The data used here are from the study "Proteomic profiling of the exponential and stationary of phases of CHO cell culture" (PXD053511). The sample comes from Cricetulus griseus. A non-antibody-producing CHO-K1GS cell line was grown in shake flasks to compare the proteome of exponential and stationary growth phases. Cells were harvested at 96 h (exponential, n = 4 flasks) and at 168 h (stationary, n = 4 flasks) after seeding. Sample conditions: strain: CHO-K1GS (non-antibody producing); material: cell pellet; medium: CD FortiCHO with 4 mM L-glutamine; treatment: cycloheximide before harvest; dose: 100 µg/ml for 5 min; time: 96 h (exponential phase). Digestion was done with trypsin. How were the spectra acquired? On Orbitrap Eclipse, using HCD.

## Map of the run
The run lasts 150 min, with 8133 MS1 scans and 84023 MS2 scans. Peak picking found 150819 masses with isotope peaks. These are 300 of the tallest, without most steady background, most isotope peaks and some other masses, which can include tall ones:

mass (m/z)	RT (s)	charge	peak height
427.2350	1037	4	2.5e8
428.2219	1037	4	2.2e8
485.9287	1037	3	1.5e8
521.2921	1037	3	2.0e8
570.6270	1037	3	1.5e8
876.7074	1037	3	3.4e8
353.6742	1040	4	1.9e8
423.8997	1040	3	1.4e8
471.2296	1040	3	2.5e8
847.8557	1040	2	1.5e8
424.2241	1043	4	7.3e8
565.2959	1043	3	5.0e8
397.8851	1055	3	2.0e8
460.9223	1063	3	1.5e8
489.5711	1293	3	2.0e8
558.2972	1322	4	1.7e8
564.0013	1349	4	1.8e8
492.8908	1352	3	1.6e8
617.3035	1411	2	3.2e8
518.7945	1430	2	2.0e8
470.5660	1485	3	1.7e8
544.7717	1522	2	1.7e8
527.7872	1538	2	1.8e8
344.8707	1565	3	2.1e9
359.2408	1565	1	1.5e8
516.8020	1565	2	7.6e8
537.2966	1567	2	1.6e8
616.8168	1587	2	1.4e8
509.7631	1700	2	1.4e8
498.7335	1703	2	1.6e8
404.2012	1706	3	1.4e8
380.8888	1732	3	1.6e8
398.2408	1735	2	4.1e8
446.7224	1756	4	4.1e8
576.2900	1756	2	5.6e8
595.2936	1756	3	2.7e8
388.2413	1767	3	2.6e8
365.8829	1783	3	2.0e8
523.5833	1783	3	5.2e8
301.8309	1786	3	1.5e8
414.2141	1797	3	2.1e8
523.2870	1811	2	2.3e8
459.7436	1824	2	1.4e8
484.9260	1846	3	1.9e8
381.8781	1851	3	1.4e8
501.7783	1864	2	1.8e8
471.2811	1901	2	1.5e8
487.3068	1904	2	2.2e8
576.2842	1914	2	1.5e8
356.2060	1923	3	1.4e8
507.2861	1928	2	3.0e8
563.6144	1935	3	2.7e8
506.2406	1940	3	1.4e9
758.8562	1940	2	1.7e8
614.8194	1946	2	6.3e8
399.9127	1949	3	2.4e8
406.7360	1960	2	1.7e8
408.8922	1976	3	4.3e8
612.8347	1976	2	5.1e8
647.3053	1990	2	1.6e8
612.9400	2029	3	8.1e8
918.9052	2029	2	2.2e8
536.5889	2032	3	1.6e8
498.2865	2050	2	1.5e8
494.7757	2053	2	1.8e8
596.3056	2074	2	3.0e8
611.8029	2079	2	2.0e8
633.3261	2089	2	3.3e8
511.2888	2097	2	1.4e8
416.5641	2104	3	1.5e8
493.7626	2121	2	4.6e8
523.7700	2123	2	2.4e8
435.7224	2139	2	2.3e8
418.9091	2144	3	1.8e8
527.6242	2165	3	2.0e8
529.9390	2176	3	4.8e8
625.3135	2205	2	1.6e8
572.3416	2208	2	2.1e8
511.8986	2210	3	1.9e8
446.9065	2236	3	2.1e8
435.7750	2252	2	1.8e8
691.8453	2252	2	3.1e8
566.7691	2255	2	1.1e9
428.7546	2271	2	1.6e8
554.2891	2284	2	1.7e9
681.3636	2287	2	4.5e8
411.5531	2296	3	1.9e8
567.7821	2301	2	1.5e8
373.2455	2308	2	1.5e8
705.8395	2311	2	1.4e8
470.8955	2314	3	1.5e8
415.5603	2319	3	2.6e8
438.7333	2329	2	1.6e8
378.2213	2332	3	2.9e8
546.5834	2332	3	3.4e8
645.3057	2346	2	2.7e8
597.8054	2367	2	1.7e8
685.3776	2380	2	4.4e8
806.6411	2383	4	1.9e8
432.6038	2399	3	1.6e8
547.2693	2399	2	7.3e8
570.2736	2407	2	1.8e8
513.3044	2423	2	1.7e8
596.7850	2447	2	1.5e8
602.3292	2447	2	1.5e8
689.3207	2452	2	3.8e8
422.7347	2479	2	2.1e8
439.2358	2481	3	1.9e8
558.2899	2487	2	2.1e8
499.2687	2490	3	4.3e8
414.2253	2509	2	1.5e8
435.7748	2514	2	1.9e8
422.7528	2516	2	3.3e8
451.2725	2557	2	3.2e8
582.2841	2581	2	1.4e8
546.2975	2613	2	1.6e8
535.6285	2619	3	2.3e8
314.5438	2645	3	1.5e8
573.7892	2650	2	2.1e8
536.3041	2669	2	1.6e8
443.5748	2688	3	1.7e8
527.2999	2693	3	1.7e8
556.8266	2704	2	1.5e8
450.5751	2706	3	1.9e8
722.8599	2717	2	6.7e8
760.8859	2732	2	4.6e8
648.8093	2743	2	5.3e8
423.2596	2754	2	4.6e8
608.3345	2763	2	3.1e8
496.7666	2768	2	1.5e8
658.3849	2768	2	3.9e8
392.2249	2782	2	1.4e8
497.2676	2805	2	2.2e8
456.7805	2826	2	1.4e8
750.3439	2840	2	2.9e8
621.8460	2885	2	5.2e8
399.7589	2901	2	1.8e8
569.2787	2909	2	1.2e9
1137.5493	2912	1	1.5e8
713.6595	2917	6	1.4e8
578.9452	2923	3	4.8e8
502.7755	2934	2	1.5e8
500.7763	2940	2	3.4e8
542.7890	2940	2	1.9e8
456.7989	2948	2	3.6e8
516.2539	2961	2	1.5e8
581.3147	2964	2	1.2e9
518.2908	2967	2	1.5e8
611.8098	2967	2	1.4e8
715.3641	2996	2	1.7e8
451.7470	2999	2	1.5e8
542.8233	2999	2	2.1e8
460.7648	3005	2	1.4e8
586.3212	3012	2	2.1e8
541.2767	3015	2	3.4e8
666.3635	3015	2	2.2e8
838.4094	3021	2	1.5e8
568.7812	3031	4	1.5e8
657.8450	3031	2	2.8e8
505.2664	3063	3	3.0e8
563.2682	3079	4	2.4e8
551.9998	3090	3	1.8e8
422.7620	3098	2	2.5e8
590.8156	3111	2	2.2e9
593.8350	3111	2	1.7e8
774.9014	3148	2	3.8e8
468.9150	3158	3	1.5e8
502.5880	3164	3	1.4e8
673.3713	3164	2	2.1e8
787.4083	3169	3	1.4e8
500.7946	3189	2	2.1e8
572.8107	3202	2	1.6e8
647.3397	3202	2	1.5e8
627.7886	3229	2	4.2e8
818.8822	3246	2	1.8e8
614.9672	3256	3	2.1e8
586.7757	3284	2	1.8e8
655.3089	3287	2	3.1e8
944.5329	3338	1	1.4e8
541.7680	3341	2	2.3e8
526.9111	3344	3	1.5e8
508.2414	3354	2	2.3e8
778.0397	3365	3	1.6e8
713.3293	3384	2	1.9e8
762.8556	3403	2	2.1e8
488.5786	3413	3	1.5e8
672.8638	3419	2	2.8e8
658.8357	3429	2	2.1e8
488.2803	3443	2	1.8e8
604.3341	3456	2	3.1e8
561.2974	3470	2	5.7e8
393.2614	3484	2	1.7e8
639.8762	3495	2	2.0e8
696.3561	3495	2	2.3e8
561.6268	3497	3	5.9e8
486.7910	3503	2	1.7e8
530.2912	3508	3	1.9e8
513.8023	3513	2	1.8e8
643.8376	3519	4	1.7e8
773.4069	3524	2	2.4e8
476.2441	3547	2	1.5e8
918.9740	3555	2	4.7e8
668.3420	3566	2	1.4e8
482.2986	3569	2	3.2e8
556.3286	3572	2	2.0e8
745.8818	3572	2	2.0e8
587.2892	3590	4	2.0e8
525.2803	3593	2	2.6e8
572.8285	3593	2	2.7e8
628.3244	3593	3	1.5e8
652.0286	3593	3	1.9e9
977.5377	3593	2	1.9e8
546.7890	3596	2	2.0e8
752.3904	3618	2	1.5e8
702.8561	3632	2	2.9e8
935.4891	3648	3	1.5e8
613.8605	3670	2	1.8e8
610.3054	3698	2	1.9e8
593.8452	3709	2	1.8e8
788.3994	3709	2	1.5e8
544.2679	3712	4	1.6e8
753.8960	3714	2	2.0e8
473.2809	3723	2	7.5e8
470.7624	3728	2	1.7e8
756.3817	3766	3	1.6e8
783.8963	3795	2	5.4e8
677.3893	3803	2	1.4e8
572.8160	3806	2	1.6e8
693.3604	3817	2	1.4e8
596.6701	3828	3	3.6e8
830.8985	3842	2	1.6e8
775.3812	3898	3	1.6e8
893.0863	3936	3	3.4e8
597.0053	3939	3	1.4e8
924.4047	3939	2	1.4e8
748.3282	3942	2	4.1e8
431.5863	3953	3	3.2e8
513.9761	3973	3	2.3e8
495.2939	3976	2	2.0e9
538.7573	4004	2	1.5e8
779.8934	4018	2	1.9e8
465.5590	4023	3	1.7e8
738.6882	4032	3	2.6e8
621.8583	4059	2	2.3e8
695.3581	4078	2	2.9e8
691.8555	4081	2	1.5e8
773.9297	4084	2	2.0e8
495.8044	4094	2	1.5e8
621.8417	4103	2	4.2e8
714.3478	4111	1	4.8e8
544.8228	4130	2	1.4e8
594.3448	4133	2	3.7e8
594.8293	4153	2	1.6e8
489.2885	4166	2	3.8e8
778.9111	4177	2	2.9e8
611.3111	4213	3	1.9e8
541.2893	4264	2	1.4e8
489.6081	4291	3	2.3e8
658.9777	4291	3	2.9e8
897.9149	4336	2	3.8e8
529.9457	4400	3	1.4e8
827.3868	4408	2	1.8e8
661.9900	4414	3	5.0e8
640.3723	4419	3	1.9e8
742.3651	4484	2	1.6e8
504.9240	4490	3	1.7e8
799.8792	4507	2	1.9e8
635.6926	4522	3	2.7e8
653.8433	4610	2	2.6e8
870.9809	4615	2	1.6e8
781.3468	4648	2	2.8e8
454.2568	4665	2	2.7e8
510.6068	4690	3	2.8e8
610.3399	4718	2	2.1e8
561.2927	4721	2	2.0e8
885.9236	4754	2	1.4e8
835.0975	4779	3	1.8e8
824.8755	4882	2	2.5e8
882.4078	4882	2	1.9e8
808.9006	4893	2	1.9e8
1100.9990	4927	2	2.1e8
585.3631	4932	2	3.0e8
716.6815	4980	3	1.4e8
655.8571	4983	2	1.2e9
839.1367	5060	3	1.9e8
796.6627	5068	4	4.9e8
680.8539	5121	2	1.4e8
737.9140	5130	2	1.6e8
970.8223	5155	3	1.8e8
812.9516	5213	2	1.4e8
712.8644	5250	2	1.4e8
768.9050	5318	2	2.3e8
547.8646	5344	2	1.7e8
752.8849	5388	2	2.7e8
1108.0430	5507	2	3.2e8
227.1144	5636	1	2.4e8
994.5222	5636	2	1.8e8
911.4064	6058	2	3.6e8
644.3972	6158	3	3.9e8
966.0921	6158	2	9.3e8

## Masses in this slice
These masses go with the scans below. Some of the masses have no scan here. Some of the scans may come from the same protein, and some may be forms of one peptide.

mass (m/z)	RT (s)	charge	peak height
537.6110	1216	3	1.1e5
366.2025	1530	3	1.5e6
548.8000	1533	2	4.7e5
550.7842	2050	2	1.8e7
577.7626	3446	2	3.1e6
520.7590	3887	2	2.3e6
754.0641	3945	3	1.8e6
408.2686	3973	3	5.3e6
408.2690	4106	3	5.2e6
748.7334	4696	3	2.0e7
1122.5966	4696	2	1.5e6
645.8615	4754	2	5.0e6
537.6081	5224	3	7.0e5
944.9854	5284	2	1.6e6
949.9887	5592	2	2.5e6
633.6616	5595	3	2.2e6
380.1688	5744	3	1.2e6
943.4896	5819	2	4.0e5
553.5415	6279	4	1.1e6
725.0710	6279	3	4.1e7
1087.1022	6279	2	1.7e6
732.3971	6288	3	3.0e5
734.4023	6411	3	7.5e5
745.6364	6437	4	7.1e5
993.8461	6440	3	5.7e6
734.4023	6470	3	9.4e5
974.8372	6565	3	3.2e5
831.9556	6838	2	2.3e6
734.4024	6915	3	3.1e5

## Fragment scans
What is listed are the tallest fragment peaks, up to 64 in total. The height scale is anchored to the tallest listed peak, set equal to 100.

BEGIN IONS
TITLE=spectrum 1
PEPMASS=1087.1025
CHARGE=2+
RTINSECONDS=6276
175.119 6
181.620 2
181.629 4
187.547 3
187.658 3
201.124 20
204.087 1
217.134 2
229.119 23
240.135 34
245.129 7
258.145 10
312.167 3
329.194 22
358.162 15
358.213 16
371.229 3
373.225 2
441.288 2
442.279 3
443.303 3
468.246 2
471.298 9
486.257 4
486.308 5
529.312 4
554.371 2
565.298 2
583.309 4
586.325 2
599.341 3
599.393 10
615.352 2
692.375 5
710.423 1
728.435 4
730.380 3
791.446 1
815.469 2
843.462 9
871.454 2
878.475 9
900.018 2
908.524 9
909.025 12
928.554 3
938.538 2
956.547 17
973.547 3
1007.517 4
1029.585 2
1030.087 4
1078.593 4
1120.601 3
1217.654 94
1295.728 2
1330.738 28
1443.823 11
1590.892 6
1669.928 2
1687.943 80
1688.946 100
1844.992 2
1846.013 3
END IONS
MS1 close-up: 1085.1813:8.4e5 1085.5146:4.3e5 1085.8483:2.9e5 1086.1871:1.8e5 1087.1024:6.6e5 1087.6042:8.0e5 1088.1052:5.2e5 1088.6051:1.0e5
ID: DLEKPFLLPIESVYSIPGR (secure)
Matched peaks: y1 175.119 | a2 201.124 | int PF-CO 217.134 | b2 229.119 | int EK-H2O 240.135 | int PF 245.129 | int EK 258.145 | y3-NH3 312.167 | y3 329.194 | b3 358.162 | int PFL 358.213 | int LEK 371.229 | int KPF 373.225 | y4 442.279 | b4-H2O 468.246 | int PFLL 471.298 | b4 486.257 | int KPFL 486.308 | y5 529.312 | b5-H2O 565.298 | b5 583.309 | y6 692.375 | b6 730.380 | y7 791.446 | a7 815.469 | b7 843.462 | y8 878.475 | y16-NH3++ 900.018 | y16++ 908.524 | y16++ isotope 909.025 | a8 928.554 | b8-H2O 938.538 | b8 956.547 | y9 1007.517 | y18++ 1029.585 | y18++ isotope 1030.087 | precursor-NH3++ 1078.593 | y10 1120.601 | y11 1217.654 | b11 1295.728 | y12 1330.738 | y13 1443.823 | y14 1590.892 | y15-H2O 1669.928 | y15 1687.943 | y15 isotope 1688.946 | b16 1844.992

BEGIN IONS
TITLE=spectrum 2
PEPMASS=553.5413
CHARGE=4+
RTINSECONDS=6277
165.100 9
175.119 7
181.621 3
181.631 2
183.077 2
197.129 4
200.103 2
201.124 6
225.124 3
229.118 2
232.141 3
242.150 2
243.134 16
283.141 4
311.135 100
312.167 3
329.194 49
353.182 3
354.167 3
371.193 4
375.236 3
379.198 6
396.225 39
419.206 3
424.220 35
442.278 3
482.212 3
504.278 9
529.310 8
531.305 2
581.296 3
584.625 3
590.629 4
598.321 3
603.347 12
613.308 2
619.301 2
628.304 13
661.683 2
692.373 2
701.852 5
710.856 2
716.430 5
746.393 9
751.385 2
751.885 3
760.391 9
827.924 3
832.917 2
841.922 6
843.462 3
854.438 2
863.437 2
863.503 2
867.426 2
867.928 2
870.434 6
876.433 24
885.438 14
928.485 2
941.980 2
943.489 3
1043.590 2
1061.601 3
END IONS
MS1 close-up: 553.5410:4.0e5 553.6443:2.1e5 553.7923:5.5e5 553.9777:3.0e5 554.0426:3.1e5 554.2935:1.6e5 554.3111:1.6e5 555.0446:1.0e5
Compared with scan 1, the neutral mass is about 37.95 Da heavier. Shared peaks include that scan's b2, b7, y1, y3, y4, y5 and y6.
ID: DLEKPFLLPIESVYSIPGR, carrying a calcium ion in place of two protons (+37.947 Da) at an undetermined site (probable)
Matched peaks: y3++ 165.100 | y1 175.119 | a2 201.124 | int LE-H2O 225.124 | b2 229.118 | y2 232.141 | int LE 243.134 | y3-NH3 312.167 | y3 329.194 | y7++ 396.225 | y4 442.278 | y5 529.310 | y11-H2O++ 619.301 | y11++ 628.304 | y17+++ 661.683 | y6 692.373 | b12-H2O++ 701.852 | b12++ 710.856 | b13-H2O++ 751.385 | b13-H2O++ isotope 751.885 | b13++ 760.391 | b14-H2O++ 832.917 | b14++ 841.922 | b7 843.462 | y15-H2O++ 854.438 | b15-H2O++ 876.433 | b15++ 885.438 | b16++ 941.980

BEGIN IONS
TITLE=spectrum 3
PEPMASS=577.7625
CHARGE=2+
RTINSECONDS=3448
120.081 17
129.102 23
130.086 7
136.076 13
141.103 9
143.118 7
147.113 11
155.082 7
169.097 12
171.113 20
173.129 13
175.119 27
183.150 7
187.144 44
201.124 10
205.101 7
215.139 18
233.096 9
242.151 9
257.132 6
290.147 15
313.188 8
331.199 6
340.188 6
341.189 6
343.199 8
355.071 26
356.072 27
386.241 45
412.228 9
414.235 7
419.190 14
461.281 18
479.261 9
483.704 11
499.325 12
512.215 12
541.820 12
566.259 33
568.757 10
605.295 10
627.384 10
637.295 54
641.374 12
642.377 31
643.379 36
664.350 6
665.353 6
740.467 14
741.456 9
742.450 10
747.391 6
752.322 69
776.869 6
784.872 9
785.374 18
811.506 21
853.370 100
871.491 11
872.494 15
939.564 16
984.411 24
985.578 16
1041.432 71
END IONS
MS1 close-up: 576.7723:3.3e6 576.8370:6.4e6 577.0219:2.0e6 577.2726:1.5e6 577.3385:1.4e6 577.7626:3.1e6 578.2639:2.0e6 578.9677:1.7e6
ID: LGMTDAFEDR (secure)
Matched peaks: imm. F 120.081 | a2 143.118 | b2 171.113 | y1 175.119 | int MT-CO 205.101 | int MT 233.096 | y2 290.147 | y3 419.190 | y8-H2O++ 483.704 | y9-H2O++ 512.215 | y4 566.259 | precursor-H2O++ 568.757 | y5 637.295 | y6 752.322 | y7 853.370 | y8 984.411 | y9 1041.432

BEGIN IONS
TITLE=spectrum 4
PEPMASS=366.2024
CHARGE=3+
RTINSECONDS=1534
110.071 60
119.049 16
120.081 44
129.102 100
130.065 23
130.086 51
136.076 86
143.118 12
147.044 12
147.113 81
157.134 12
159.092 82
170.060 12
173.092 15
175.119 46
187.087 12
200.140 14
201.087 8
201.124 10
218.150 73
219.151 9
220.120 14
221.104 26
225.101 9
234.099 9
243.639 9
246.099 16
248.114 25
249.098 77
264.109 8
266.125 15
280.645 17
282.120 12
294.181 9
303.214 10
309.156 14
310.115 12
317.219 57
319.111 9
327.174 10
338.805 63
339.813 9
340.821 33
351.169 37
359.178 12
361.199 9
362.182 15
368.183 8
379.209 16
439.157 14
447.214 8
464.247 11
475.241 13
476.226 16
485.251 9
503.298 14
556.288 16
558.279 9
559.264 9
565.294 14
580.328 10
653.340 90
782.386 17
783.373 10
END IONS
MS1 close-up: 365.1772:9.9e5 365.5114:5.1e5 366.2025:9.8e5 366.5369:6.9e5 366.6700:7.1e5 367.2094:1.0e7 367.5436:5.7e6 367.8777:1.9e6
ID: QHINTWVAK (secure)
Matched peaks: imm. H 110.071 | y1-H2O 129.102 | y1-NH3 130.086 | y1 147.113 | imm. W 159.092 | y2-H2O 200.140 | y2-NH3 201.124 | y2 218.150 | y4-NH3++ 243.639 | b2-H2O 248.114 | b2-NH3 249.098 | b2 266.125 | y3 317.219 | b3-H2O 361.199 | b3-NH3 362.182 | b3 379.209 | b4-H2O 475.241 | b4-NH3 476.226 | y4 503.298

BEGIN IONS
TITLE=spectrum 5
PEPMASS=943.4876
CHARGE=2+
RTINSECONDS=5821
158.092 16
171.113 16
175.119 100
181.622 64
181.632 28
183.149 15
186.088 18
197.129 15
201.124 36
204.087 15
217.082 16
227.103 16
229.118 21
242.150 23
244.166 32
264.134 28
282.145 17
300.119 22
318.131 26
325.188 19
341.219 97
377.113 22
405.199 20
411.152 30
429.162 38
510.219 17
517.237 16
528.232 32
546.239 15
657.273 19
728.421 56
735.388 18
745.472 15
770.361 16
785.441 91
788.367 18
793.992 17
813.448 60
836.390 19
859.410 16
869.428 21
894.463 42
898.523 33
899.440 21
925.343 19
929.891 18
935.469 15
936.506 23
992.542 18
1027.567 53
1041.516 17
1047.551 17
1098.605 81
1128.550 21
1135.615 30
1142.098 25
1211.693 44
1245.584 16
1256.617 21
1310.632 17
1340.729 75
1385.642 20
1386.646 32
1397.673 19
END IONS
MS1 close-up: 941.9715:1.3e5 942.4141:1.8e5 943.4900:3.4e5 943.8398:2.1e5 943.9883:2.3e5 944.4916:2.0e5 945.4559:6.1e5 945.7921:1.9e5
ID: ETDTVELAELGPLLEEK (secure)
Matched peaks: a3 318.131 | y3 405.199 | b4-H2O 429.162 | b5-H2O 528.232 | b5 546.239 | b6-H2O 657.273 | y6 728.421 | b7-H2O 770.361 | y7 785.441 | b7 788.367 | b8 859.410 | y8 898.523 | y9 1027.567 | y10 1098.605 | y11 1211.693 | y12 1340.729

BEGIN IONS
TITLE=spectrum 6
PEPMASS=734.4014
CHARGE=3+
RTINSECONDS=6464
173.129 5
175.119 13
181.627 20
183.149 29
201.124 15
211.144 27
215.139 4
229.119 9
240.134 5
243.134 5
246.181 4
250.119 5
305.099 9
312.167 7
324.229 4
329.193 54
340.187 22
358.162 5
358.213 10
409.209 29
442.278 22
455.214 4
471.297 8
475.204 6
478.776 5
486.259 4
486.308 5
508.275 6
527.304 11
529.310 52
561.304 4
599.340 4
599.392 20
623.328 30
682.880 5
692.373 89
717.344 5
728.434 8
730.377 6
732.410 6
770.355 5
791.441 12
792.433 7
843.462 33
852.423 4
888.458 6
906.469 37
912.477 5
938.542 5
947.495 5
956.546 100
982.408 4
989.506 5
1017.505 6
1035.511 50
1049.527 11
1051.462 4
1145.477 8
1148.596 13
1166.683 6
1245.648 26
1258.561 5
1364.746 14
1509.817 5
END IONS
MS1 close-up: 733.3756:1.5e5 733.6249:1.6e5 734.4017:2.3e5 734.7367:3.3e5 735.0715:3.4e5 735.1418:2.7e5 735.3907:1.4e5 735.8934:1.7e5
Relative to scan 1, the neutral mass is about 27.99 Da heavier. Recurring here: scan 1's b7, b8, y1, y3, y4, y5, y6 and y7. Shifted by that mass: that scan's y8 to 906.469, y9 to 1035.511, y10 to 1148.596, y11 to 1245.648.
ID: DLEKPFLLPIES(fo)VYSIPGR (probable)
Matched peaks: y1 175.119 | int LP-CO 183.149 | a2 201.124 | int LP 211.144 | int LE-CO 215.139 | b2 229.119 | int LE 243.134 | y3-NH3 312.167 | int LLP 324.229 | y3 329.193 | int PIE 340.187 | b3 358.162 | int PFL 358.213 | y4 442.278 | int PIES(fo) 455.214 | int PFLL 471.297 | b8++ 478.776 | b4 486.259 | int KPFL 486.308 | b9++ 527.304 | y5 529.310 | y11++ 623.328 | y6 692.373 | int PIES(fo)VY 717.344 | b6 730.377 | y7 791.441 | b7 843.462 | y8-H2O 888.458 | y8 906.469 | b8-H2O 938.542 | b8 956.546 | y9-H2O 1017.505 | y9 1035.511 | y10 1148.596 | b10 1166.683 | y11 1245.648 | b13 1509.817

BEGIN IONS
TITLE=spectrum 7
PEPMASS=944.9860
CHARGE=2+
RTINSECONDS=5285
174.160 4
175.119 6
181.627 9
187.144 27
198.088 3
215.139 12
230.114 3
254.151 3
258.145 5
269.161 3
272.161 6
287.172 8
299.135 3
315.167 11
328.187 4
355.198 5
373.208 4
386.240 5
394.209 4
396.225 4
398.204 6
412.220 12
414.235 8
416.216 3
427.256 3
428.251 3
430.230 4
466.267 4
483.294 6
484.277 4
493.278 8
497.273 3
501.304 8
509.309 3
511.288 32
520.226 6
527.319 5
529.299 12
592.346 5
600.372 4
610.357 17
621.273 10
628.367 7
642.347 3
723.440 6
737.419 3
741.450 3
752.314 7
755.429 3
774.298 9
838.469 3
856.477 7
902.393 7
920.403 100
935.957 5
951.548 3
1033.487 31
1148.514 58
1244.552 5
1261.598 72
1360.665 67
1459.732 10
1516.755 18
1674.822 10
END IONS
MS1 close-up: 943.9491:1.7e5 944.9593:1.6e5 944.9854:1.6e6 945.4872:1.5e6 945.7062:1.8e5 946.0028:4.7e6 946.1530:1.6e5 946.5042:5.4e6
ID: TIGTGVVIDIPAMTEEDK (secure)
Matched peaks: a2 187.144 | b2 215.139 | b3-H2O 254.151 | int TGV 258.145 | b3 272.161 | int GTGV 315.167 | int VID 328.187 | b4-H2O 355.198 | b4 373.208 | b5-H2O 412.220 | int VVID 427.256 | b5 430.230 | a6 501.304 | b6-H2O 511.288 | y4 520.226 | b6 529.299 | a7 600.372 | b7-H2O 610.357 | y5 621.273 | b7 628.367 | b8-H2O 723.440 | b8 741.450 | y6 752.314 | b9-H2O 838.469 | b9 856.477 | y8-H2O 902.393 | y8 920.403 | b10-H2O 951.548 | y9 1033.487 | y10 1148.514 | y11 1261.598 | y12 1360.665 | y13 1459.732 | y14 1516.755 | y16 1674.822

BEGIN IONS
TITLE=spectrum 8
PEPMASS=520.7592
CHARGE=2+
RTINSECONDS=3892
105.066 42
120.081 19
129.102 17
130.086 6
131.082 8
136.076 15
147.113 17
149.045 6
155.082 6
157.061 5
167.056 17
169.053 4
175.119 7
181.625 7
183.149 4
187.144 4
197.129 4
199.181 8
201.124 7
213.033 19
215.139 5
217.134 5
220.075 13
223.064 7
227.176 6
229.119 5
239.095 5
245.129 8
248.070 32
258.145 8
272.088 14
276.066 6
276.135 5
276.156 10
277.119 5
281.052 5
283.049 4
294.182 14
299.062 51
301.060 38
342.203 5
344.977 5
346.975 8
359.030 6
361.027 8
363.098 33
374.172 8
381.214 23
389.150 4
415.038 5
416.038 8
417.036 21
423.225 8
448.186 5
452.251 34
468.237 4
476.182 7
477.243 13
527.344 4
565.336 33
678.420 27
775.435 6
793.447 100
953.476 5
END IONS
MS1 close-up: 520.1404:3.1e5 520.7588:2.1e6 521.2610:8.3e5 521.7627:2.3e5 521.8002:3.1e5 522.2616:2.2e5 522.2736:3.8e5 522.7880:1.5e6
ID: SC(cam)DLLASFK (secure)
Matched peaks: imm. F 120.081 | y1-H2O 129.102 | y1-NH3 130.086 | y1 147.113 | int LL-CO 199.181 | int DL-CO 201.124 | a2 220.075 | int LL 227.176 | int DL 229.119 | b2 248.070 | int C(cam)D 276.066 | y2 294.182 | int DLL 342.203 | b3 363.098 | y3 381.214 | int C(cam)DL 389.150 | a4 448.186 | y4 452.251 | y8-H2O++ 468.237 | b4 476.182 | y8++ 477.243 | y5 565.336 | y6 678.420 | y7-H2O 775.435 | y7 793.447 | y8 953.476

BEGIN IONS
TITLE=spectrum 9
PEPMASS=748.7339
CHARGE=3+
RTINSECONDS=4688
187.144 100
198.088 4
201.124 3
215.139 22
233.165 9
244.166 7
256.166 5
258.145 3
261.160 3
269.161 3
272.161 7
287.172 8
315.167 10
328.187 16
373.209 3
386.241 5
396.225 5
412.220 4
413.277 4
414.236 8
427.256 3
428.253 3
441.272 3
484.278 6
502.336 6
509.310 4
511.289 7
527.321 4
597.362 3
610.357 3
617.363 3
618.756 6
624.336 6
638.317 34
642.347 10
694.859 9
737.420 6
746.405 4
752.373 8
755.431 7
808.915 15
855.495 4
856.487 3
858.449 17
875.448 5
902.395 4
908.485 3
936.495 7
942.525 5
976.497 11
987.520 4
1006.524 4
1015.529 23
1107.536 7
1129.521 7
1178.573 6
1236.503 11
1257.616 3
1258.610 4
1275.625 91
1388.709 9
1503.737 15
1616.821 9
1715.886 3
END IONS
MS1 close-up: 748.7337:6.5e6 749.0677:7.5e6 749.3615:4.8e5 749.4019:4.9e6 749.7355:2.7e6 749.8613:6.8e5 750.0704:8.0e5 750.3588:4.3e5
Relative to scan 7, the neutral mass is about 355.22 Da heavier. The peaks in common include scan 7's b2, b3 and b4. Shifted by that mass: scan 7's y4 to 875.448 (y7 here), y5 to 976.497 (y8 here), y6 to 1107.536 (y9 here), y8 to 1275.625 (y11 here), y9 to 1388.709 (y12 here).
ID: TIGTGVVIDIPAMTEEDKNIK (secure)
Matched peaks: a2 187.144 | b2 215.139 | a3 244.166 | int GVV 256.166 | int TGV 258.145 | b3 272.161 | int GTGV 315.167 | int VID 328.187 | b4 373.209 | b5-H2O 412.220 | int VVID 427.256 | int VIDI 441.272 | y4 502.336 | b6-H2O 511.289 | b7-H2O 610.357 | y5 617.363 | y11++ 638.317 | y12++ 694.859 | y6 746.405 | y13++ 752.373 | y14++ 808.915 | y15++ 858.449 | y7 875.448 | y17++ 936.495 | y8 976.497 | y19-H2O++ 1006.524 | y19++ 1015.529 | y9 1107.536 | y10 1178.573 | y11-H2O 1257.616 | y11-NH3 1258.610 | y11 1275.625 | y12 1388.709 | y13 1503.737 | y14 1616.821 | y15 1715.886

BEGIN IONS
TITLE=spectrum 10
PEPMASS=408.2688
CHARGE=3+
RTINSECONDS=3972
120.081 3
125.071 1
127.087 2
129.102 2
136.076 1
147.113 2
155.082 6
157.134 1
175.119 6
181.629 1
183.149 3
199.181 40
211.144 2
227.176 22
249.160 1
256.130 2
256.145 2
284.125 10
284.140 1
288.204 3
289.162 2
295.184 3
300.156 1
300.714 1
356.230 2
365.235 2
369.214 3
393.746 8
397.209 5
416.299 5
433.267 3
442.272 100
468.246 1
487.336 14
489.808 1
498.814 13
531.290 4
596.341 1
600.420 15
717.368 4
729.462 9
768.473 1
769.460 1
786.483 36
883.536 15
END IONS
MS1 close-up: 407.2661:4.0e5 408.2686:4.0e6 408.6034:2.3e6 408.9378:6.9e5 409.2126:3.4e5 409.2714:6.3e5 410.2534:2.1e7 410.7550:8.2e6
ID: LLPLLLGLASGR (favoured); LLLPLLGLASGR (outside chance)
Matched peaks for the first candidate: y1 175.119 | a2 199.181 | b2 227.176 | y8++ 393.746 | y10-H2O++ 489.808 | y10++ 498.814 | y8-H2O 768.473 | y8-NH3 769.460 | y8 786.483

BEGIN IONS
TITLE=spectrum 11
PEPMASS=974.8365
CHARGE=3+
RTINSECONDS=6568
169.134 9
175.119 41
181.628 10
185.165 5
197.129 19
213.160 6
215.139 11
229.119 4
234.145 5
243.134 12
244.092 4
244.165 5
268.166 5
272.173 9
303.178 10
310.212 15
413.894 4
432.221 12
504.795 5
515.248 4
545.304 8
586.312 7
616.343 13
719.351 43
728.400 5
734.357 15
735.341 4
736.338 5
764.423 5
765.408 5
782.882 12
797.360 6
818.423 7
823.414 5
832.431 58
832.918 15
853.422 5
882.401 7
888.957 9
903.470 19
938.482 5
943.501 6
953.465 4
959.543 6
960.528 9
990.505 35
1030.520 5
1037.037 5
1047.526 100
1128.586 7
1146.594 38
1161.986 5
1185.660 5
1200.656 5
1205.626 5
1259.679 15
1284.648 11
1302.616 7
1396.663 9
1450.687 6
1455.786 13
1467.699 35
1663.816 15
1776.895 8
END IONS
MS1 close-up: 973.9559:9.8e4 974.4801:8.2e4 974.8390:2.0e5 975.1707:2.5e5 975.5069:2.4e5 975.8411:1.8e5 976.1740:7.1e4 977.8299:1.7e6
ID: ELLTEFGYKGEEAPVIVGSALCALEQR (secure)
Matched peaks: int PV-CO 169.134 | y1 175.119 | int VI-CO 185.165 | int PV 197.129 | int VI 213.160 | a2 215.139 | b2 243.134 | int APV 268.166 | y2 303.178 | int PVI 310.212 | y3 432.221 | y4 545.304 | b5 586.312 | y5 616.343 | y6 719.351 | y14++ 728.400 | b13++ 734.357 | b14++ 782.882 | b15-H2O++ 823.414 | y7 832.431 | b16++ 888.957 | y8 903.470 | b17++ 938.482 | b8 953.465 | y9 990.505 | b20-H2O++ 1037.037 | y10 1047.526 | y11-H2O 1128.586 | y11 1146.594 | y12 1259.679 | b12 1396.663 | b13-NH3 1450.687 | y14 1455.786 | b13 1467.699 | b15 1663.816 | b16 1776.895

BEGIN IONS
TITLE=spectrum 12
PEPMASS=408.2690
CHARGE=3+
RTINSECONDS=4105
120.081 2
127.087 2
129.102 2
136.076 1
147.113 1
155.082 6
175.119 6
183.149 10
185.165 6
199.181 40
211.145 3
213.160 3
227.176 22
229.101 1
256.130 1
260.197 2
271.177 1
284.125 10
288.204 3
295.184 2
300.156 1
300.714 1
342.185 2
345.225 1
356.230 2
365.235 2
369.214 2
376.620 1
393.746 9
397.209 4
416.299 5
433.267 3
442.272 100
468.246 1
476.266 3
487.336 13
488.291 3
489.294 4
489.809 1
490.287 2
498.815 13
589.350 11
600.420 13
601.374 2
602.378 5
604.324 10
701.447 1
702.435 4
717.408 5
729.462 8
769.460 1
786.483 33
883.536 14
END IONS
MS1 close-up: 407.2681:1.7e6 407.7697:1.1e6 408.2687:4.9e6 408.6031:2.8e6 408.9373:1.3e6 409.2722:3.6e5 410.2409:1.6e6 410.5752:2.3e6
ID: LLPLLLGLASGR (uncertain); LLLPLLGLASGR (outside chance)
Matched peaks for the first candidate: y1 175.119 | a2 199.181 | b2 227.176 | y8++ 393.746 | y10-H2O++ 489.809 | y10++ 498.815 | y8-NH3 769.460 | y8 786.483

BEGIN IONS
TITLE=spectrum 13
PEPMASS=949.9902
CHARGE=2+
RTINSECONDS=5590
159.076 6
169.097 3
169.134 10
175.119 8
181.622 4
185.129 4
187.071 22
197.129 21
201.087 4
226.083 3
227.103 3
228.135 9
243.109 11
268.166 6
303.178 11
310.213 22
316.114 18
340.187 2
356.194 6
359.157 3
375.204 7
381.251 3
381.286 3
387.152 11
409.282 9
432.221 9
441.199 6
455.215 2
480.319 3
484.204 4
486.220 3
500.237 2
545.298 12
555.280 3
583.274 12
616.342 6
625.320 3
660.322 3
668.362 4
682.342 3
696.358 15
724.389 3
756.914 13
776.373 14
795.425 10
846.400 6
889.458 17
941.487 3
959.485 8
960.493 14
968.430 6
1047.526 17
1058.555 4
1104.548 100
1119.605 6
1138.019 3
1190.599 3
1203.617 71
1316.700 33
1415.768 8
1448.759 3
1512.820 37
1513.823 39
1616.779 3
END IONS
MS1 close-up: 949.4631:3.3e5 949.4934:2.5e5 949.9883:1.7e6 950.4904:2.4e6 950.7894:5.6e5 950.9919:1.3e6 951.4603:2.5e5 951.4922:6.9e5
Against scan 11, this peptide measures about 1023.52 Da lighter. Shared peaks include scan 11's y1, y2, y3 and y5.
ID: GEEAPVIVGSALC(cam)ALEQR (secure)
Matched peaks: a2 159.076 | int AP 169.097 | int PV-CO 169.134 | y1 175.119 | int AL 185.129 | b2 187.071 | int PV 197.129 | int EA 201.087 | int APV 268.166 | y2 303.178 | int PVI 310.213 | b3 316.114 | a4 359.157 | int APVI 381.251 | b4 387.152 | int PVIV 409.282 | y3 432.221 | b5 484.204 | a6 555.280 | b6 583.274 | y5 616.342 | a7 668.362 | b7 696.358 | y14++ 756.914 | y6 776.373 | b8 795.425 | y7 889.458 | y8 960.493 | y9 1047.526 | y10 1104.548 | y11 1203.617 | y12 1316.700 | y13 1415.768 | y14 1512.820 | y14 isotope 1513.823

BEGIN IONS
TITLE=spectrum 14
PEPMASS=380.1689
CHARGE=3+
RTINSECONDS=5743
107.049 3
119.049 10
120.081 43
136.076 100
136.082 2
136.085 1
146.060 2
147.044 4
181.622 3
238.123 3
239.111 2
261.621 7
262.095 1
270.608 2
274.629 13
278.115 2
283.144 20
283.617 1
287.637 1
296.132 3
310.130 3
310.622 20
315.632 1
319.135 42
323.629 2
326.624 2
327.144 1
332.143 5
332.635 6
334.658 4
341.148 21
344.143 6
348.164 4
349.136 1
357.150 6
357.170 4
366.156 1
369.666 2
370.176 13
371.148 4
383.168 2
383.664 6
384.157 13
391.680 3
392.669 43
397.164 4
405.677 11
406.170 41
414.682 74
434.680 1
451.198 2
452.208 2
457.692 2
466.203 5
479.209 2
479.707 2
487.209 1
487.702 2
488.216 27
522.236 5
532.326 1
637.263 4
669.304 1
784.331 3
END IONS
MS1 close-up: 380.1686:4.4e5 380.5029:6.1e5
ID: no confident match

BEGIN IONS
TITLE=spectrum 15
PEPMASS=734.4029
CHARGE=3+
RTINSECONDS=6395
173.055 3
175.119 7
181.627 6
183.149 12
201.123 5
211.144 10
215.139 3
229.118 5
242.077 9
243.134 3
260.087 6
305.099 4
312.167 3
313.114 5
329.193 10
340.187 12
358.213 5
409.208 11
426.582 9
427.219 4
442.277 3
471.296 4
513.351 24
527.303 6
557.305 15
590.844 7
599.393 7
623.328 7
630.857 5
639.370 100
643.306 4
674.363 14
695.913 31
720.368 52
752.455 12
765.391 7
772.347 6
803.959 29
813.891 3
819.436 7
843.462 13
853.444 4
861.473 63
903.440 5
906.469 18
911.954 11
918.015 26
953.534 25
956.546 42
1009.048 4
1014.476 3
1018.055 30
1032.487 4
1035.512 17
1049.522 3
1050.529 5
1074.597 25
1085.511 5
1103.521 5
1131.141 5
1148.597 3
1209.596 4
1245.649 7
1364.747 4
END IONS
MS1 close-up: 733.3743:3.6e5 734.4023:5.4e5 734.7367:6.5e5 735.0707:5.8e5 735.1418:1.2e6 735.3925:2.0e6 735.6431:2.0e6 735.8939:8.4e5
The same precursor as scan 6. A modification may sit on another residue here, which would move the fragments between the two sites. The peaks in common include that scan's y1, y3, y4, y8, y9, y10, y11 and y11++.
ID: DLEKPFLLPIESVYS(fo)IPGR (probable)
Matched peaks: y1 175.119 | int LP-CO 183.149 | a2 201.123 | int LP 211.144 | int LE-CO 215.139 | b2 229.118 | int LE 243.134 | y3-NH3 312.167 | y3 329.193 | int PIE 340.187 | int PFL 358.213 | int PIES 427.219 | y4 442.277 | int PFLL 471.296 | b9++ 527.303 | y5 557.305 | y11++ 623.328 | y6 720.368 | y7 819.436 | b7 843.462 | y8 906.469 | b8 956.546 | y9 1035.512 | y10 1148.597 | y11 1245.649 | b12-H2O 1364.747

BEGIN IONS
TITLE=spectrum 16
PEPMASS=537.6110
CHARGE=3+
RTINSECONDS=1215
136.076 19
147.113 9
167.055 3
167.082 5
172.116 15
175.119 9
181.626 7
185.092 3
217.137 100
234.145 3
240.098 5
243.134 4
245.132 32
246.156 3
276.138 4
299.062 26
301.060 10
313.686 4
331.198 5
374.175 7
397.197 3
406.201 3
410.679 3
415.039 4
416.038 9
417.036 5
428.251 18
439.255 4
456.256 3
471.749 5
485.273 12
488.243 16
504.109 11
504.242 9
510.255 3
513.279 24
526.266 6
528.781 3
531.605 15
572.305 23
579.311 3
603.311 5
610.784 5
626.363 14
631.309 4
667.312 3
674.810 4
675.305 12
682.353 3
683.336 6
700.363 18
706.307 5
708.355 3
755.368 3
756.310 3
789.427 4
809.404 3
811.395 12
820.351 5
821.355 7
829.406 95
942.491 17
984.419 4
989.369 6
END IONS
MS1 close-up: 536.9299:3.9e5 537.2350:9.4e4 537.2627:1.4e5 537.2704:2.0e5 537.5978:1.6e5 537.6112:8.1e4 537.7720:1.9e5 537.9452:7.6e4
ID: not identified
Several fragments fit a peptide of similar m/z: M(ox)KETAENYLGHTAK, 3+, precursor 536.93. Ions: y1 147.113 | b2 276.138 | y4 456.256 | y5 513.279 | y6 626.363 | b6 706.307 | y7 789.427 | b7 820.351

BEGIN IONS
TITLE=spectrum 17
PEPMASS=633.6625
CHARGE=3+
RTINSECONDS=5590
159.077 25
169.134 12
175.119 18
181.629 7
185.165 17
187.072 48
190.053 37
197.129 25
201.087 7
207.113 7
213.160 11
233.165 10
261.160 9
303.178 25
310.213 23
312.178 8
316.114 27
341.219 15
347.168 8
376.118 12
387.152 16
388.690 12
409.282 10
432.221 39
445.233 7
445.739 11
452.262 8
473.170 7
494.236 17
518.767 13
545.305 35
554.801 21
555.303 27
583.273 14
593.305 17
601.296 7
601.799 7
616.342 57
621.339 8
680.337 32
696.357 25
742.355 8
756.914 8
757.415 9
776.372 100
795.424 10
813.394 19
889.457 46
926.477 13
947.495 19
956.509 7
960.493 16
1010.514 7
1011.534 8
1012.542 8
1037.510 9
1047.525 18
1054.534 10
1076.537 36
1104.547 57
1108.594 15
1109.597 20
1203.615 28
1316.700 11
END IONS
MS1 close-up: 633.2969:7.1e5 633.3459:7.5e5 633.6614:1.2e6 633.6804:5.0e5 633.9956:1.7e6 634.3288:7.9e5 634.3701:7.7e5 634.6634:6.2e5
The same neutral mass as scan 13, at another charge and at about the same time. The peaks in common include scan 13's y6, y7, y8, y9, y10, y11, y12 and y14++.
ID: GEEAPVIVGSALC(cam)ALEQR (secure)
Matched peaks: a2 159.077 | int PV-CO 169.134 | y1 175.119 | int VI-CO 185.165 | b2 187.072 | int PV 197.129 | int EA 201.087 | int VI 213.160 | y2 303.178 | int PVI 310.213 | b3 316.114 | b4 387.152 | y6++ 388.690 | int PVIV 409.282 | y3 432.221 | y7++ 445.233 | y4 545.305 | b6 583.273 | y11-H2O++ 593.305 | y5 616.342 | b7 696.357 | y14++ 756.914 | y14++ isotope 757.415 | y6 776.372 | b8 795.424 | y7 889.457 | y8 960.493 | b11 1010.514 | y9 1047.525 | y10 1104.547 | y11 1203.615 | y12 1316.700

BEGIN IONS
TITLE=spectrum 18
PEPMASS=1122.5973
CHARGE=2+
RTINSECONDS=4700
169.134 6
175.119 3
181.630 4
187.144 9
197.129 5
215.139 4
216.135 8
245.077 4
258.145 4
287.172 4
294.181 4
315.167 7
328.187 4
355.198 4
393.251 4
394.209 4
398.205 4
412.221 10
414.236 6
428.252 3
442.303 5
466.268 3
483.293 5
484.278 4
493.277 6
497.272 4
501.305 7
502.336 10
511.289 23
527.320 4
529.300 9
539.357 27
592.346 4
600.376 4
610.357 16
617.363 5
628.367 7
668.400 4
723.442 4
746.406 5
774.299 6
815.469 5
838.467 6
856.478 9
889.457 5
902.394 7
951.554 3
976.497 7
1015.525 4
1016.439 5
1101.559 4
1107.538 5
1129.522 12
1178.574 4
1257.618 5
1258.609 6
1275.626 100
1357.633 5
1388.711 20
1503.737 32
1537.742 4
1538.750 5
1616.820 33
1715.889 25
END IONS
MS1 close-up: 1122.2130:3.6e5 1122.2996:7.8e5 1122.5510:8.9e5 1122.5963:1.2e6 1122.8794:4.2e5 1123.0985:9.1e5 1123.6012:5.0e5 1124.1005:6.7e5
The same neutral mass as scan 9, in a different charge state and at about the same time. Shared peaks include scan 9's y9, y10, y11, y12, y13, y14, y15 and y19++.
ID: TIGTGVVIDIPAMTEEDKNIK (secure)
Matched peaks: a2 187.144 | b2-H2O 197.129 | b2 215.139 | int ED 245.077 | int TGV 258.145 | int GTGV 315.167 | int VID 328.187 | b4-H2O 355.198 | b5-H2O 412.221 | a6 501.305 | y4 502.336 | b6-H2O 511.289 | b6 529.300 | a7 600.376 | b7-H2O 610.357 | y5 617.363 | b7 628.367 | b8-H2O 723.442 | y6 746.406 | b9-H2O 838.467 | b9 856.478 | b10-H2O 951.554 | y8 976.497 | y19++ 1015.525 | y9 1107.538 | y10 1178.574 | y11-H2O 1257.618 | y11-NH3 1258.609 | y11 1275.626 | y12 1388.711 | y13 1503.737 | y14 1616.820 | y15 1715.889

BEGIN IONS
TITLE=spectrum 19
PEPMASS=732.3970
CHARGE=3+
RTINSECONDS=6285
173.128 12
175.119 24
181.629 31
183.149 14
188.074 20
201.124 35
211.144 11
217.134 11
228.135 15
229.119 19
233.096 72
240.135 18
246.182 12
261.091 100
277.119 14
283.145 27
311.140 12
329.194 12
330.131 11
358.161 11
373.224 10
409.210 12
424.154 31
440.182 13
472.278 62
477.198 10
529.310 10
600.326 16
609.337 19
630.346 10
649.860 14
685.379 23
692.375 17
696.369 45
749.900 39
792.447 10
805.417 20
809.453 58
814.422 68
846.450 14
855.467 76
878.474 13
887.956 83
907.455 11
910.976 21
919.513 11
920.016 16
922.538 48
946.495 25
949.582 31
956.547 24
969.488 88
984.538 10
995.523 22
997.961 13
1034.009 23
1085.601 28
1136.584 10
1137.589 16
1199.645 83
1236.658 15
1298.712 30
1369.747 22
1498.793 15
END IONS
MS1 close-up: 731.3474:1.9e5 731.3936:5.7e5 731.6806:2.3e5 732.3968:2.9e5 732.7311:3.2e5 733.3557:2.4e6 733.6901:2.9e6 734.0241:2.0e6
Compared with scan 1, the neutral mass is about 21.98 Da heavier. Recurring here: scan 1's b2, b3, b8, y1, y3, y5, y6 and y8. Moved by the same mass, divided by the ion's charge: that scan's y16++ to 919.513.
ID: DLEKPFLLPIESVYSIPGR, carrying a sodium ion in place of a proton (+21.982 Da) at an undetermined site (probable)
Matched peaks: y1 175.119 | a2 201.124 | b2 229.119 | y3 329.194 | b3 358.161 | y5 529.310 | y6 692.375 | y15++ 855.467 | y8 878.474 | y16++ 919.513 | y16++ isotope 920.016 | b8 956.547

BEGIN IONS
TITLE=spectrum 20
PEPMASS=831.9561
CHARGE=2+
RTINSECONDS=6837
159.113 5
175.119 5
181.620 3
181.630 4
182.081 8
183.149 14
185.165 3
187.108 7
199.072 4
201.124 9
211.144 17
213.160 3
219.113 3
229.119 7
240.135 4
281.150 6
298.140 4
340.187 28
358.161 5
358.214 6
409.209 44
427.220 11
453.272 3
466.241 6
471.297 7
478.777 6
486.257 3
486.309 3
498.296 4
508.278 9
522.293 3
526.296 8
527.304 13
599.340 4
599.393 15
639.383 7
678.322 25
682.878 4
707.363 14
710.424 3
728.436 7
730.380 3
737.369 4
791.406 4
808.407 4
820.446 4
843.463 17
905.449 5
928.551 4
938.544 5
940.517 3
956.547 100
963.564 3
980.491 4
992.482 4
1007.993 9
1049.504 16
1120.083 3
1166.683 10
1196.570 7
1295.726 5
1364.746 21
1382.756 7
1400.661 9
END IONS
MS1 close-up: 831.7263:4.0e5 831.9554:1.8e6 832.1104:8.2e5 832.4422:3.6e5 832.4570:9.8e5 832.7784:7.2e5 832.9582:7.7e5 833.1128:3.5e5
Against scan 1, this peptide measures about 510.29 Da lighter. The peaks in common include scan 1's b2, b3, b4, b6, b7, b8 and b11. Shifted by that mass: scan 1's y6 to 182.081 (y1 here), y7 to 281.150 (y2 here), y11 to 707.363 (y6 here), y12 to 820.446 (y7 here).
ID: DLEKPFLLPIESVY (secure)
Matched peaks: int SV-CO 159.113 | y1 182.081 | int LP-CO 183.149 | int SV 187.108 | a2 201.124 | int LP 211.144 | b2 229.119 | y2 281.150 | int PIE 340.187 | b3 358.161 | int PFL 358.214 | int PIES 427.220 | int LPIE 453.272 | int PFLL 471.297 | b8++ 478.777 | b4 486.257 | int KPFL 486.309 | b9++ 527.304 | b12-H2O++ 682.878 | y6 707.363 | b6 730.380 | y7 820.446 | b7 843.463 | a8 928.551 | b8-H2O 938.544 | b8 956.547 | b10 1166.683 | b11 1295.726 | b12-H2O 1364.746 | b12 1382.756

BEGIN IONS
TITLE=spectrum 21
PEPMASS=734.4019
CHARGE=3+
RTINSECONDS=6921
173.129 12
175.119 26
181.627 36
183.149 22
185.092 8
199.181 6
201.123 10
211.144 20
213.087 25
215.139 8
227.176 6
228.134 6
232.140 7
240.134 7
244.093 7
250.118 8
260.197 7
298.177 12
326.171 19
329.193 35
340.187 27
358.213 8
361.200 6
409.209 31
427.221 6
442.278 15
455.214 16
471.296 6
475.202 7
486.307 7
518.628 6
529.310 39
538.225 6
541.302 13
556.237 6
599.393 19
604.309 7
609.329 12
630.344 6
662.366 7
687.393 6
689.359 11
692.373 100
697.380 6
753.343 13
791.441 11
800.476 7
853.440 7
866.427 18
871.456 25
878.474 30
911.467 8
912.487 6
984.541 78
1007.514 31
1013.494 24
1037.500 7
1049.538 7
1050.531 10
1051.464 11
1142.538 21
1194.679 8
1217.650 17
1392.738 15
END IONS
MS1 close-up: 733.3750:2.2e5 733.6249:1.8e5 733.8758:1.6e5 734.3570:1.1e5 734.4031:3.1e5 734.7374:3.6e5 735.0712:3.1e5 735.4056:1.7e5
The same precursor as scan 6, but 8 min later. A modification may sit on another residue here, which would move the fragments between the two sites. Shared peaks include scan 6's y1, y3, y4, y5, y6 and y7.
ID: (fo)-DLEKPFLLPIESVYSIPGR (probable)
Matched peaks: int SI-CO 173.129 | y1 175.119 | int LP-CO 183.149 | int LL-CO 199.181 | int SI 201.123 | int LP 211.144 | int LL 227.176 | y2 232.140 | int SIP 298.177 | y3 329.193 | int PIE 340.187 | int PFL 358.213 | int PIES 427.221 | y4 442.278 | int PFLL 471.296 | int KPFL 486.307 | y5 529.310 | b9++ 541.302 | y11++ 609.329 | b11++ 662.366 | y6 692.373 | y7 791.441 | b7-H2O 853.440 | b7 871.456 | y8 878.474 | b8 984.541 | y9 1007.514 | b10 1194.679 | y11 1217.650 | b12-H2O 1392.738

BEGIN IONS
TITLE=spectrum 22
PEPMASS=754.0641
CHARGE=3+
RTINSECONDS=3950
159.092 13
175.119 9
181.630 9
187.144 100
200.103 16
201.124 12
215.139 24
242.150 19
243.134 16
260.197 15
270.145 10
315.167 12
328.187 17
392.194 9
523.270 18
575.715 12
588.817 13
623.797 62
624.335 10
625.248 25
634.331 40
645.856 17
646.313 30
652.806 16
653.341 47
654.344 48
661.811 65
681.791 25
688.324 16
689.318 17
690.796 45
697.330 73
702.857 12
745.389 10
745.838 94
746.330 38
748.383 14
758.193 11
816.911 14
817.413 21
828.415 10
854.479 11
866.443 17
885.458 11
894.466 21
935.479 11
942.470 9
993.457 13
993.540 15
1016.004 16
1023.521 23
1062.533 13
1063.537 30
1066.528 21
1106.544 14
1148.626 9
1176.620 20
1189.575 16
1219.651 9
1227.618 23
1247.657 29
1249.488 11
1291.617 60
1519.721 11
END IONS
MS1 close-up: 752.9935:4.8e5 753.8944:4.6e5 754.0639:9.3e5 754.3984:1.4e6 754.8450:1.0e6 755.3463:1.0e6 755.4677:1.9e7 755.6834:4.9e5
Relative to scan 18, this peptide measures about 15.99 Da heavier. The peaks in common include that scan's b2. Moved by the same mass, divided by the ion's charge: scan 18's y11 to 1291.617, y13 to 1519.721, y19++ to 1023.521.
ID: TIGTGVVIDIPAM(ox)TEEDKNIK (probable)
Matched peaks: a2 187.144 | b2 215.139 | y2 260.197 | int GTGV 315.167 | int VID 328.187 | y11++ 646.313 | y12++ 702.857 | precursor-NH3+++ 748.383 | y14++ 816.911 | y14++ isotope 817.413 | y15++ 866.443 | y19++ 1023.521 | y11-CH4SO 1227.618 | y11 1291.617 | y13 1519.721

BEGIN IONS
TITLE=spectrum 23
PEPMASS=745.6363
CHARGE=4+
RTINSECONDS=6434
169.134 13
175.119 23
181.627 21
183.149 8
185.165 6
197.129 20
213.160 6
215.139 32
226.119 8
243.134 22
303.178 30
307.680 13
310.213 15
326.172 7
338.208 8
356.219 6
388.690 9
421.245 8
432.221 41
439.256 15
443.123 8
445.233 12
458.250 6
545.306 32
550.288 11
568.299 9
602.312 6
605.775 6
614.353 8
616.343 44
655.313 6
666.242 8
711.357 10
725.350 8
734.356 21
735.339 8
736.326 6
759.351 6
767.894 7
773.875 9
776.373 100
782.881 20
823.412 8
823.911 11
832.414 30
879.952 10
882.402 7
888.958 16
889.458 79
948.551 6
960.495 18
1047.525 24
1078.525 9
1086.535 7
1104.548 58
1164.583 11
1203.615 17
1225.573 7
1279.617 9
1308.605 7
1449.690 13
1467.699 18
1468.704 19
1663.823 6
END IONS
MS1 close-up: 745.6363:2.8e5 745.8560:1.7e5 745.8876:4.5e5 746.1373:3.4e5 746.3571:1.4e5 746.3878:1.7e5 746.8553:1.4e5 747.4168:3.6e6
Relative to scan 11, this peptide measures about 57.03 Da heavier. Recurring here: that scan's b14++, b15, b16++, y1, y2, y3, y4 and y5. Moved by the same mass: that scan's y6 to 776.373, y7 to 889.458, y8 to 960.495, y9 to 1047.525, y10 to 1104.548.
ID: ELLTEFGYKGEEAPVIVGSALC(cam)ALEQR (secure)
Matched peaks: int PV-CO 169.134 | y1 175.119 | int VI-CO 185.165 | int PV 197.129 | int VI 213.160 | a2 215.139 | b2 243.134 | y2 303.178 | int PVI 310.213 | b3-H2O 338.208 | b3 356.219 | y6++ 388.690 | y3 432.221 | b4-H2O 439.256 | y7++ 445.233 | y4 545.306 | b5-H2O 568.299 | y11++ 602.312 | y5 616.343 | b13-H2O++ 725.350 | b13++ 734.356 | y6-NH3 759.351 | b14-H2O++ 773.875 | y6 776.373 | b14++ 782.881 | b15-H2O++ 823.412 | b15-H2O++ isotope 823.911 | b15++ 832.414 | b16-H2O++ 879.952 | b16++ 888.958 | y7 889.458 | y8 960.495 | y9 1047.525 | y10-H2O 1086.535 | y10 1104.548 | y11 1203.615 | b13-H2O 1449.690 | b13 1467.699 | b13 isotope 1468.704 | b15 1663.823

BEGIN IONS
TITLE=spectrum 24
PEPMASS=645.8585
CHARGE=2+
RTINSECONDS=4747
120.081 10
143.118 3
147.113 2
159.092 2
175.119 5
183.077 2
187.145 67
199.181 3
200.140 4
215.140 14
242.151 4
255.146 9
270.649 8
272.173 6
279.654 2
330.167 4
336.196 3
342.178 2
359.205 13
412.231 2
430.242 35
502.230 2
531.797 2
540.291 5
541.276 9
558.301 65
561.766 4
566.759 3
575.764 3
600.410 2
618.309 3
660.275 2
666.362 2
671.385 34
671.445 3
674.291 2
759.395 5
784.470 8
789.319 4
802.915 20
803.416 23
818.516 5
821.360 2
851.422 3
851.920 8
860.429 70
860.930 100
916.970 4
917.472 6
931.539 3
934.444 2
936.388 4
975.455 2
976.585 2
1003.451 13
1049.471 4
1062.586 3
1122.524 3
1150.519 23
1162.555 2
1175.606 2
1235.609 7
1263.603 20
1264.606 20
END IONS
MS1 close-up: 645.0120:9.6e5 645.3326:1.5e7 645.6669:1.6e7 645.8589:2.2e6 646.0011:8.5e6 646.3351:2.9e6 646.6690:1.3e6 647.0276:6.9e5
ID: EANGTFALNLLK (favoured)
Matched peaks: imm. F 120.081 | y1 147.113 | b2-H2O 183.077 | y5 600.410 | y6 671.445 | y7 818.516 | y9 976.585
Apparently also in the isolation window: TLDSWRDEFLIQASPR, 3+, precursor 645.33. Ions: y1 175.119 | b2 215.140 | y2 272.173 | b3 330.167 | y3 359.205 | y4 430.242 | y5 558.301 | y6 671.385 | y7 784.470 | y8 931.539 | b8 1003.451 | b9 1150.519 | y10 1175.606 | b10 1263.603

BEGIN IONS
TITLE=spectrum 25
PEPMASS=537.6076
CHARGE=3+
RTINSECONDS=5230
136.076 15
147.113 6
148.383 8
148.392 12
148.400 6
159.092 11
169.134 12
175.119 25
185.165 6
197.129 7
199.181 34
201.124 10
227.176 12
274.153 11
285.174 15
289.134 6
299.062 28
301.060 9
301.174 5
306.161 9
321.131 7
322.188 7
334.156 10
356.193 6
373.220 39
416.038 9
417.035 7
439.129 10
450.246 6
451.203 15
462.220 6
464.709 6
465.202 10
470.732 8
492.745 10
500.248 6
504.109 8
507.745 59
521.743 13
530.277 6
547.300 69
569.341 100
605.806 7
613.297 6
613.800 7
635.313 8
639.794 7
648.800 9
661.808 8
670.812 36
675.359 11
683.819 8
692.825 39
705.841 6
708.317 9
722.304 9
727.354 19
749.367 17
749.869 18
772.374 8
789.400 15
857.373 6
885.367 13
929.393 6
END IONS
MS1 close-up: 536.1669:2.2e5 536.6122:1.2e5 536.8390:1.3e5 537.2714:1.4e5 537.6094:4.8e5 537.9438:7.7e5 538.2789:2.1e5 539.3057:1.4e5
ID: LLDAVDTYIPVPTR + a calcium ion in place of two protons (+37.947 Da) (site open) (probable)
Matched peaks: imm. Y 136.076 | y1 175.119 | a2 199.181 | b2 227.176 | y5++ 285.174 | y3-NH3 356.193 | y3 373.220 | y12+++ 462.220 | y5 569.341 | y11++ 635.313 | y12-H2O++ 683.819 | y12++ 692.825 | y13++ 749.367 | y13++ isotope 749.869 | b8 929.393
Apparently also in the isolation window: WFLTC(cam)INQPQFR, 3+, precursor 537.27. Ions: y2 322.188 | b2 334.156 | y3 450.246 | y4 547.300 | y5 675.359 | b5 708.317 | y6 789.400

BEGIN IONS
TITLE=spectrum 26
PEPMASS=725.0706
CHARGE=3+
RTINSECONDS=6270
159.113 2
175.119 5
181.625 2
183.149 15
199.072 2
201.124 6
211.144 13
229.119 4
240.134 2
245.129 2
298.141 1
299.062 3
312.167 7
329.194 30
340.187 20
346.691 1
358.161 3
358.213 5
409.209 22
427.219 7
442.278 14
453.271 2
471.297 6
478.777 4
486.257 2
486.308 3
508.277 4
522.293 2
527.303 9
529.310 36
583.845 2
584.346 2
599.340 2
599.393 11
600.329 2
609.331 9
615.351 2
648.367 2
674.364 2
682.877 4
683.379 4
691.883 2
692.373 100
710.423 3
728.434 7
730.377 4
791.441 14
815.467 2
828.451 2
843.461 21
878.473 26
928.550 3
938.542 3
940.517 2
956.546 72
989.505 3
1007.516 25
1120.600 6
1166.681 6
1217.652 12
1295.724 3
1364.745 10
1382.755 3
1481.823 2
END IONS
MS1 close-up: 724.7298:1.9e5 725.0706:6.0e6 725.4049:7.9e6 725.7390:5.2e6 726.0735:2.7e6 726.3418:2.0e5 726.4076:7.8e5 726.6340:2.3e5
The same neutral mass as scan 1, at another charge and at about the same time. Shared peaks include that scan's y4, y5, y6, y7, y8, y9, y10 and y11.
ID: DLEKPFLLPIESVYSIPGR (secure)
Matched peaks: y1 175.119 | int LP-CO 183.149 | a2 201.124 | int LP 211.144 | b2 229.119 | int PF 245.129 | y3-NH3 312.167 | y3 329.194 | int PIE 340.187 | y6++ 346.691 | b3 358.161 | int PFL 358.213 | int PIES 427.219 | y4 442.278 | int LPIE 453.271 | int PFLL 471.297 | b8++ 478.777 | b4 486.257 | int KPFL 486.308 | b9++ 527.303 | y5 529.310 | b10++ 583.845 | b10++ isotope 584.346 | y11-H2O++ 600.329 | y11++ 609.331 | b11++ 648.367 | y6-H2O 674.364 | b12-H2O++ 682.877 | b12-H2O++ isotope 683.379 | b12++ 691.883 | y6 692.373 | b6 730.377 | y7 791.441 | a7 815.467 | b7 843.461 | y8 878.473 | a8 928.550 | b8-H2O 938.542 | b8 956.546 | y9-H2O 989.505 | y9 1007.516 | y10 1120.600 | b10 1166.681 | y11 1217.652 | b11 1295.724 | b12-H2O 1364.745 | b12 1382.755 | b13 1481.823

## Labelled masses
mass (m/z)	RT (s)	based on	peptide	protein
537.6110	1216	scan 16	unknown	-
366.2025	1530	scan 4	QHINTWVAK	Serpin B6 (A0A8C2M7B0)
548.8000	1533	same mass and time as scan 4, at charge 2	QHINTWVAK	Serpin B6 (A0A8C2M7B0)
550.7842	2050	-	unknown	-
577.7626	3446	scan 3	LGMTDAFEDR	Serpin B6 (A0A8C2M7B0)
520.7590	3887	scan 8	SC(cam)DLLASFK	Serpin B6 (A0A8C2M7B0)
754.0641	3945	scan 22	TIGTGVVIDIPAM(ox)TEEDKNIK	Elongation factor Tu (A0A061IAR7)
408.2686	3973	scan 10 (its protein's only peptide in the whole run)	LLPLLLGLASGR (uncertain)	Uncharacterized protein (G3IDM6), if the peptide is right (rests on one peptide)
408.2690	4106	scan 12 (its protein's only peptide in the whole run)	LLPLLLGLASGR (uncertain)	Uncharacterized protein (G3IDM6), if the peptide is right (rests on one peptide)
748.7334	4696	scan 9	TIGTGVVIDIPAMTEEDKNIK	Elongation factor Tu (A0A061IAR7)
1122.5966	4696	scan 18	TIGTGVVIDIPAMTEEDKNIK	Elongation factor Tu (A0A061IAR7)
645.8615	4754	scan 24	EANGTFALNLLK (uncertain)	Serpin B6 (A0A8C2M7B0), if the peptide is right
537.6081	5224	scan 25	LLDAVDTYIPVPTR with a calcium ion in place of two protons (+37.947 Da); the site is not settled	Elongation factor Tu (A0A061IAR7)
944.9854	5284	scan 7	TIGTGVVIDIPAMTEEDK	Elongation factor Tu (A0A061IAR7)
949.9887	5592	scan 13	GEEAPVIVGSALC(cam)ALEQR	Elongation factor Tu (A0A061IAR7)
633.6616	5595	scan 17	GEEAPVIVGSALC(cam)ALEQR	Elongation factor Tu (A0A061IAR7)
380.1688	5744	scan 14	unknown	-
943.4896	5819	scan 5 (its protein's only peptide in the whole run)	ETDTVELAELGPLLEEK	Adipor1 (rests on one peptide)
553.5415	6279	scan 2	DLEKPFLLPIESVYSIPGR, carrying a calcium ion in place of two protons (+37.947 Da) at an undetermined site	Elongation factor Tu (A0A061IAR7)
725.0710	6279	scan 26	DLEKPFLLPIESVYSIPGR	Elongation factor Tu (A0A061IAR7)
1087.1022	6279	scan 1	DLEKPFLLPIESVYSIPGR	Elongation factor Tu (A0A061IAR7)
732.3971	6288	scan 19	DLEKPFLLPIESVYSIPGR with a sodium ion in place of a proton (+21.982 Da); the site is not settled	Elongation factor Tu (A0A061IAR7)
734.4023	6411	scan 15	DLEKPFLLPIESVYS(fo)IPGR	Elongation factor Tu (A0A061IAR7)
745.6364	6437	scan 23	ELLTEFGYKGEEAPVIVGSALC(cam)ALEQR	Elongation factor Tu (A0A061IAR7)
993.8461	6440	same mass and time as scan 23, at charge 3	ELLTEFGYKGEEAPVIVGSALC(cam)ALEQR	Elongation factor Tu (A0A061IAR7)
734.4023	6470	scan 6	DLEKPFLLPIES(fo)VYSIPGR	Elongation factor Tu (A0A061IAR7)
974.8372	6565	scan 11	ELLTEFGYKGEEAPVIVGSALCALEQR	Elongation factor Tu (A0A061IAR7)
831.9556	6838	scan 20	DLEKPFLLPIESVY	Elongation factor Tu (A0A061IAR7)
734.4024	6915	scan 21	(fo)-DLEKPFLLPIESVYSIPGR	Elongation factor Tu (A0A061IAR7)

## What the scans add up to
- Scans 1, 2, 6, 7, 9, 11, 13, 15, 17, 18, 19, 20, 21, 22, 23, 25 and 26: 7 peptides of Elongation factor Tu (H671_3g10221, A0A061IAR7). These scans cover residues 207-233, 245-277 and 436-456 of its 458 residues.
- Scans 3, 4 and 8: 3 peptides of Serpin B6 (LOC100760352, A0A8C2M7B0). These scans cover residues 122-130, 155-163 and 312-321 of its 399 residues. Scan 24 may belong here too.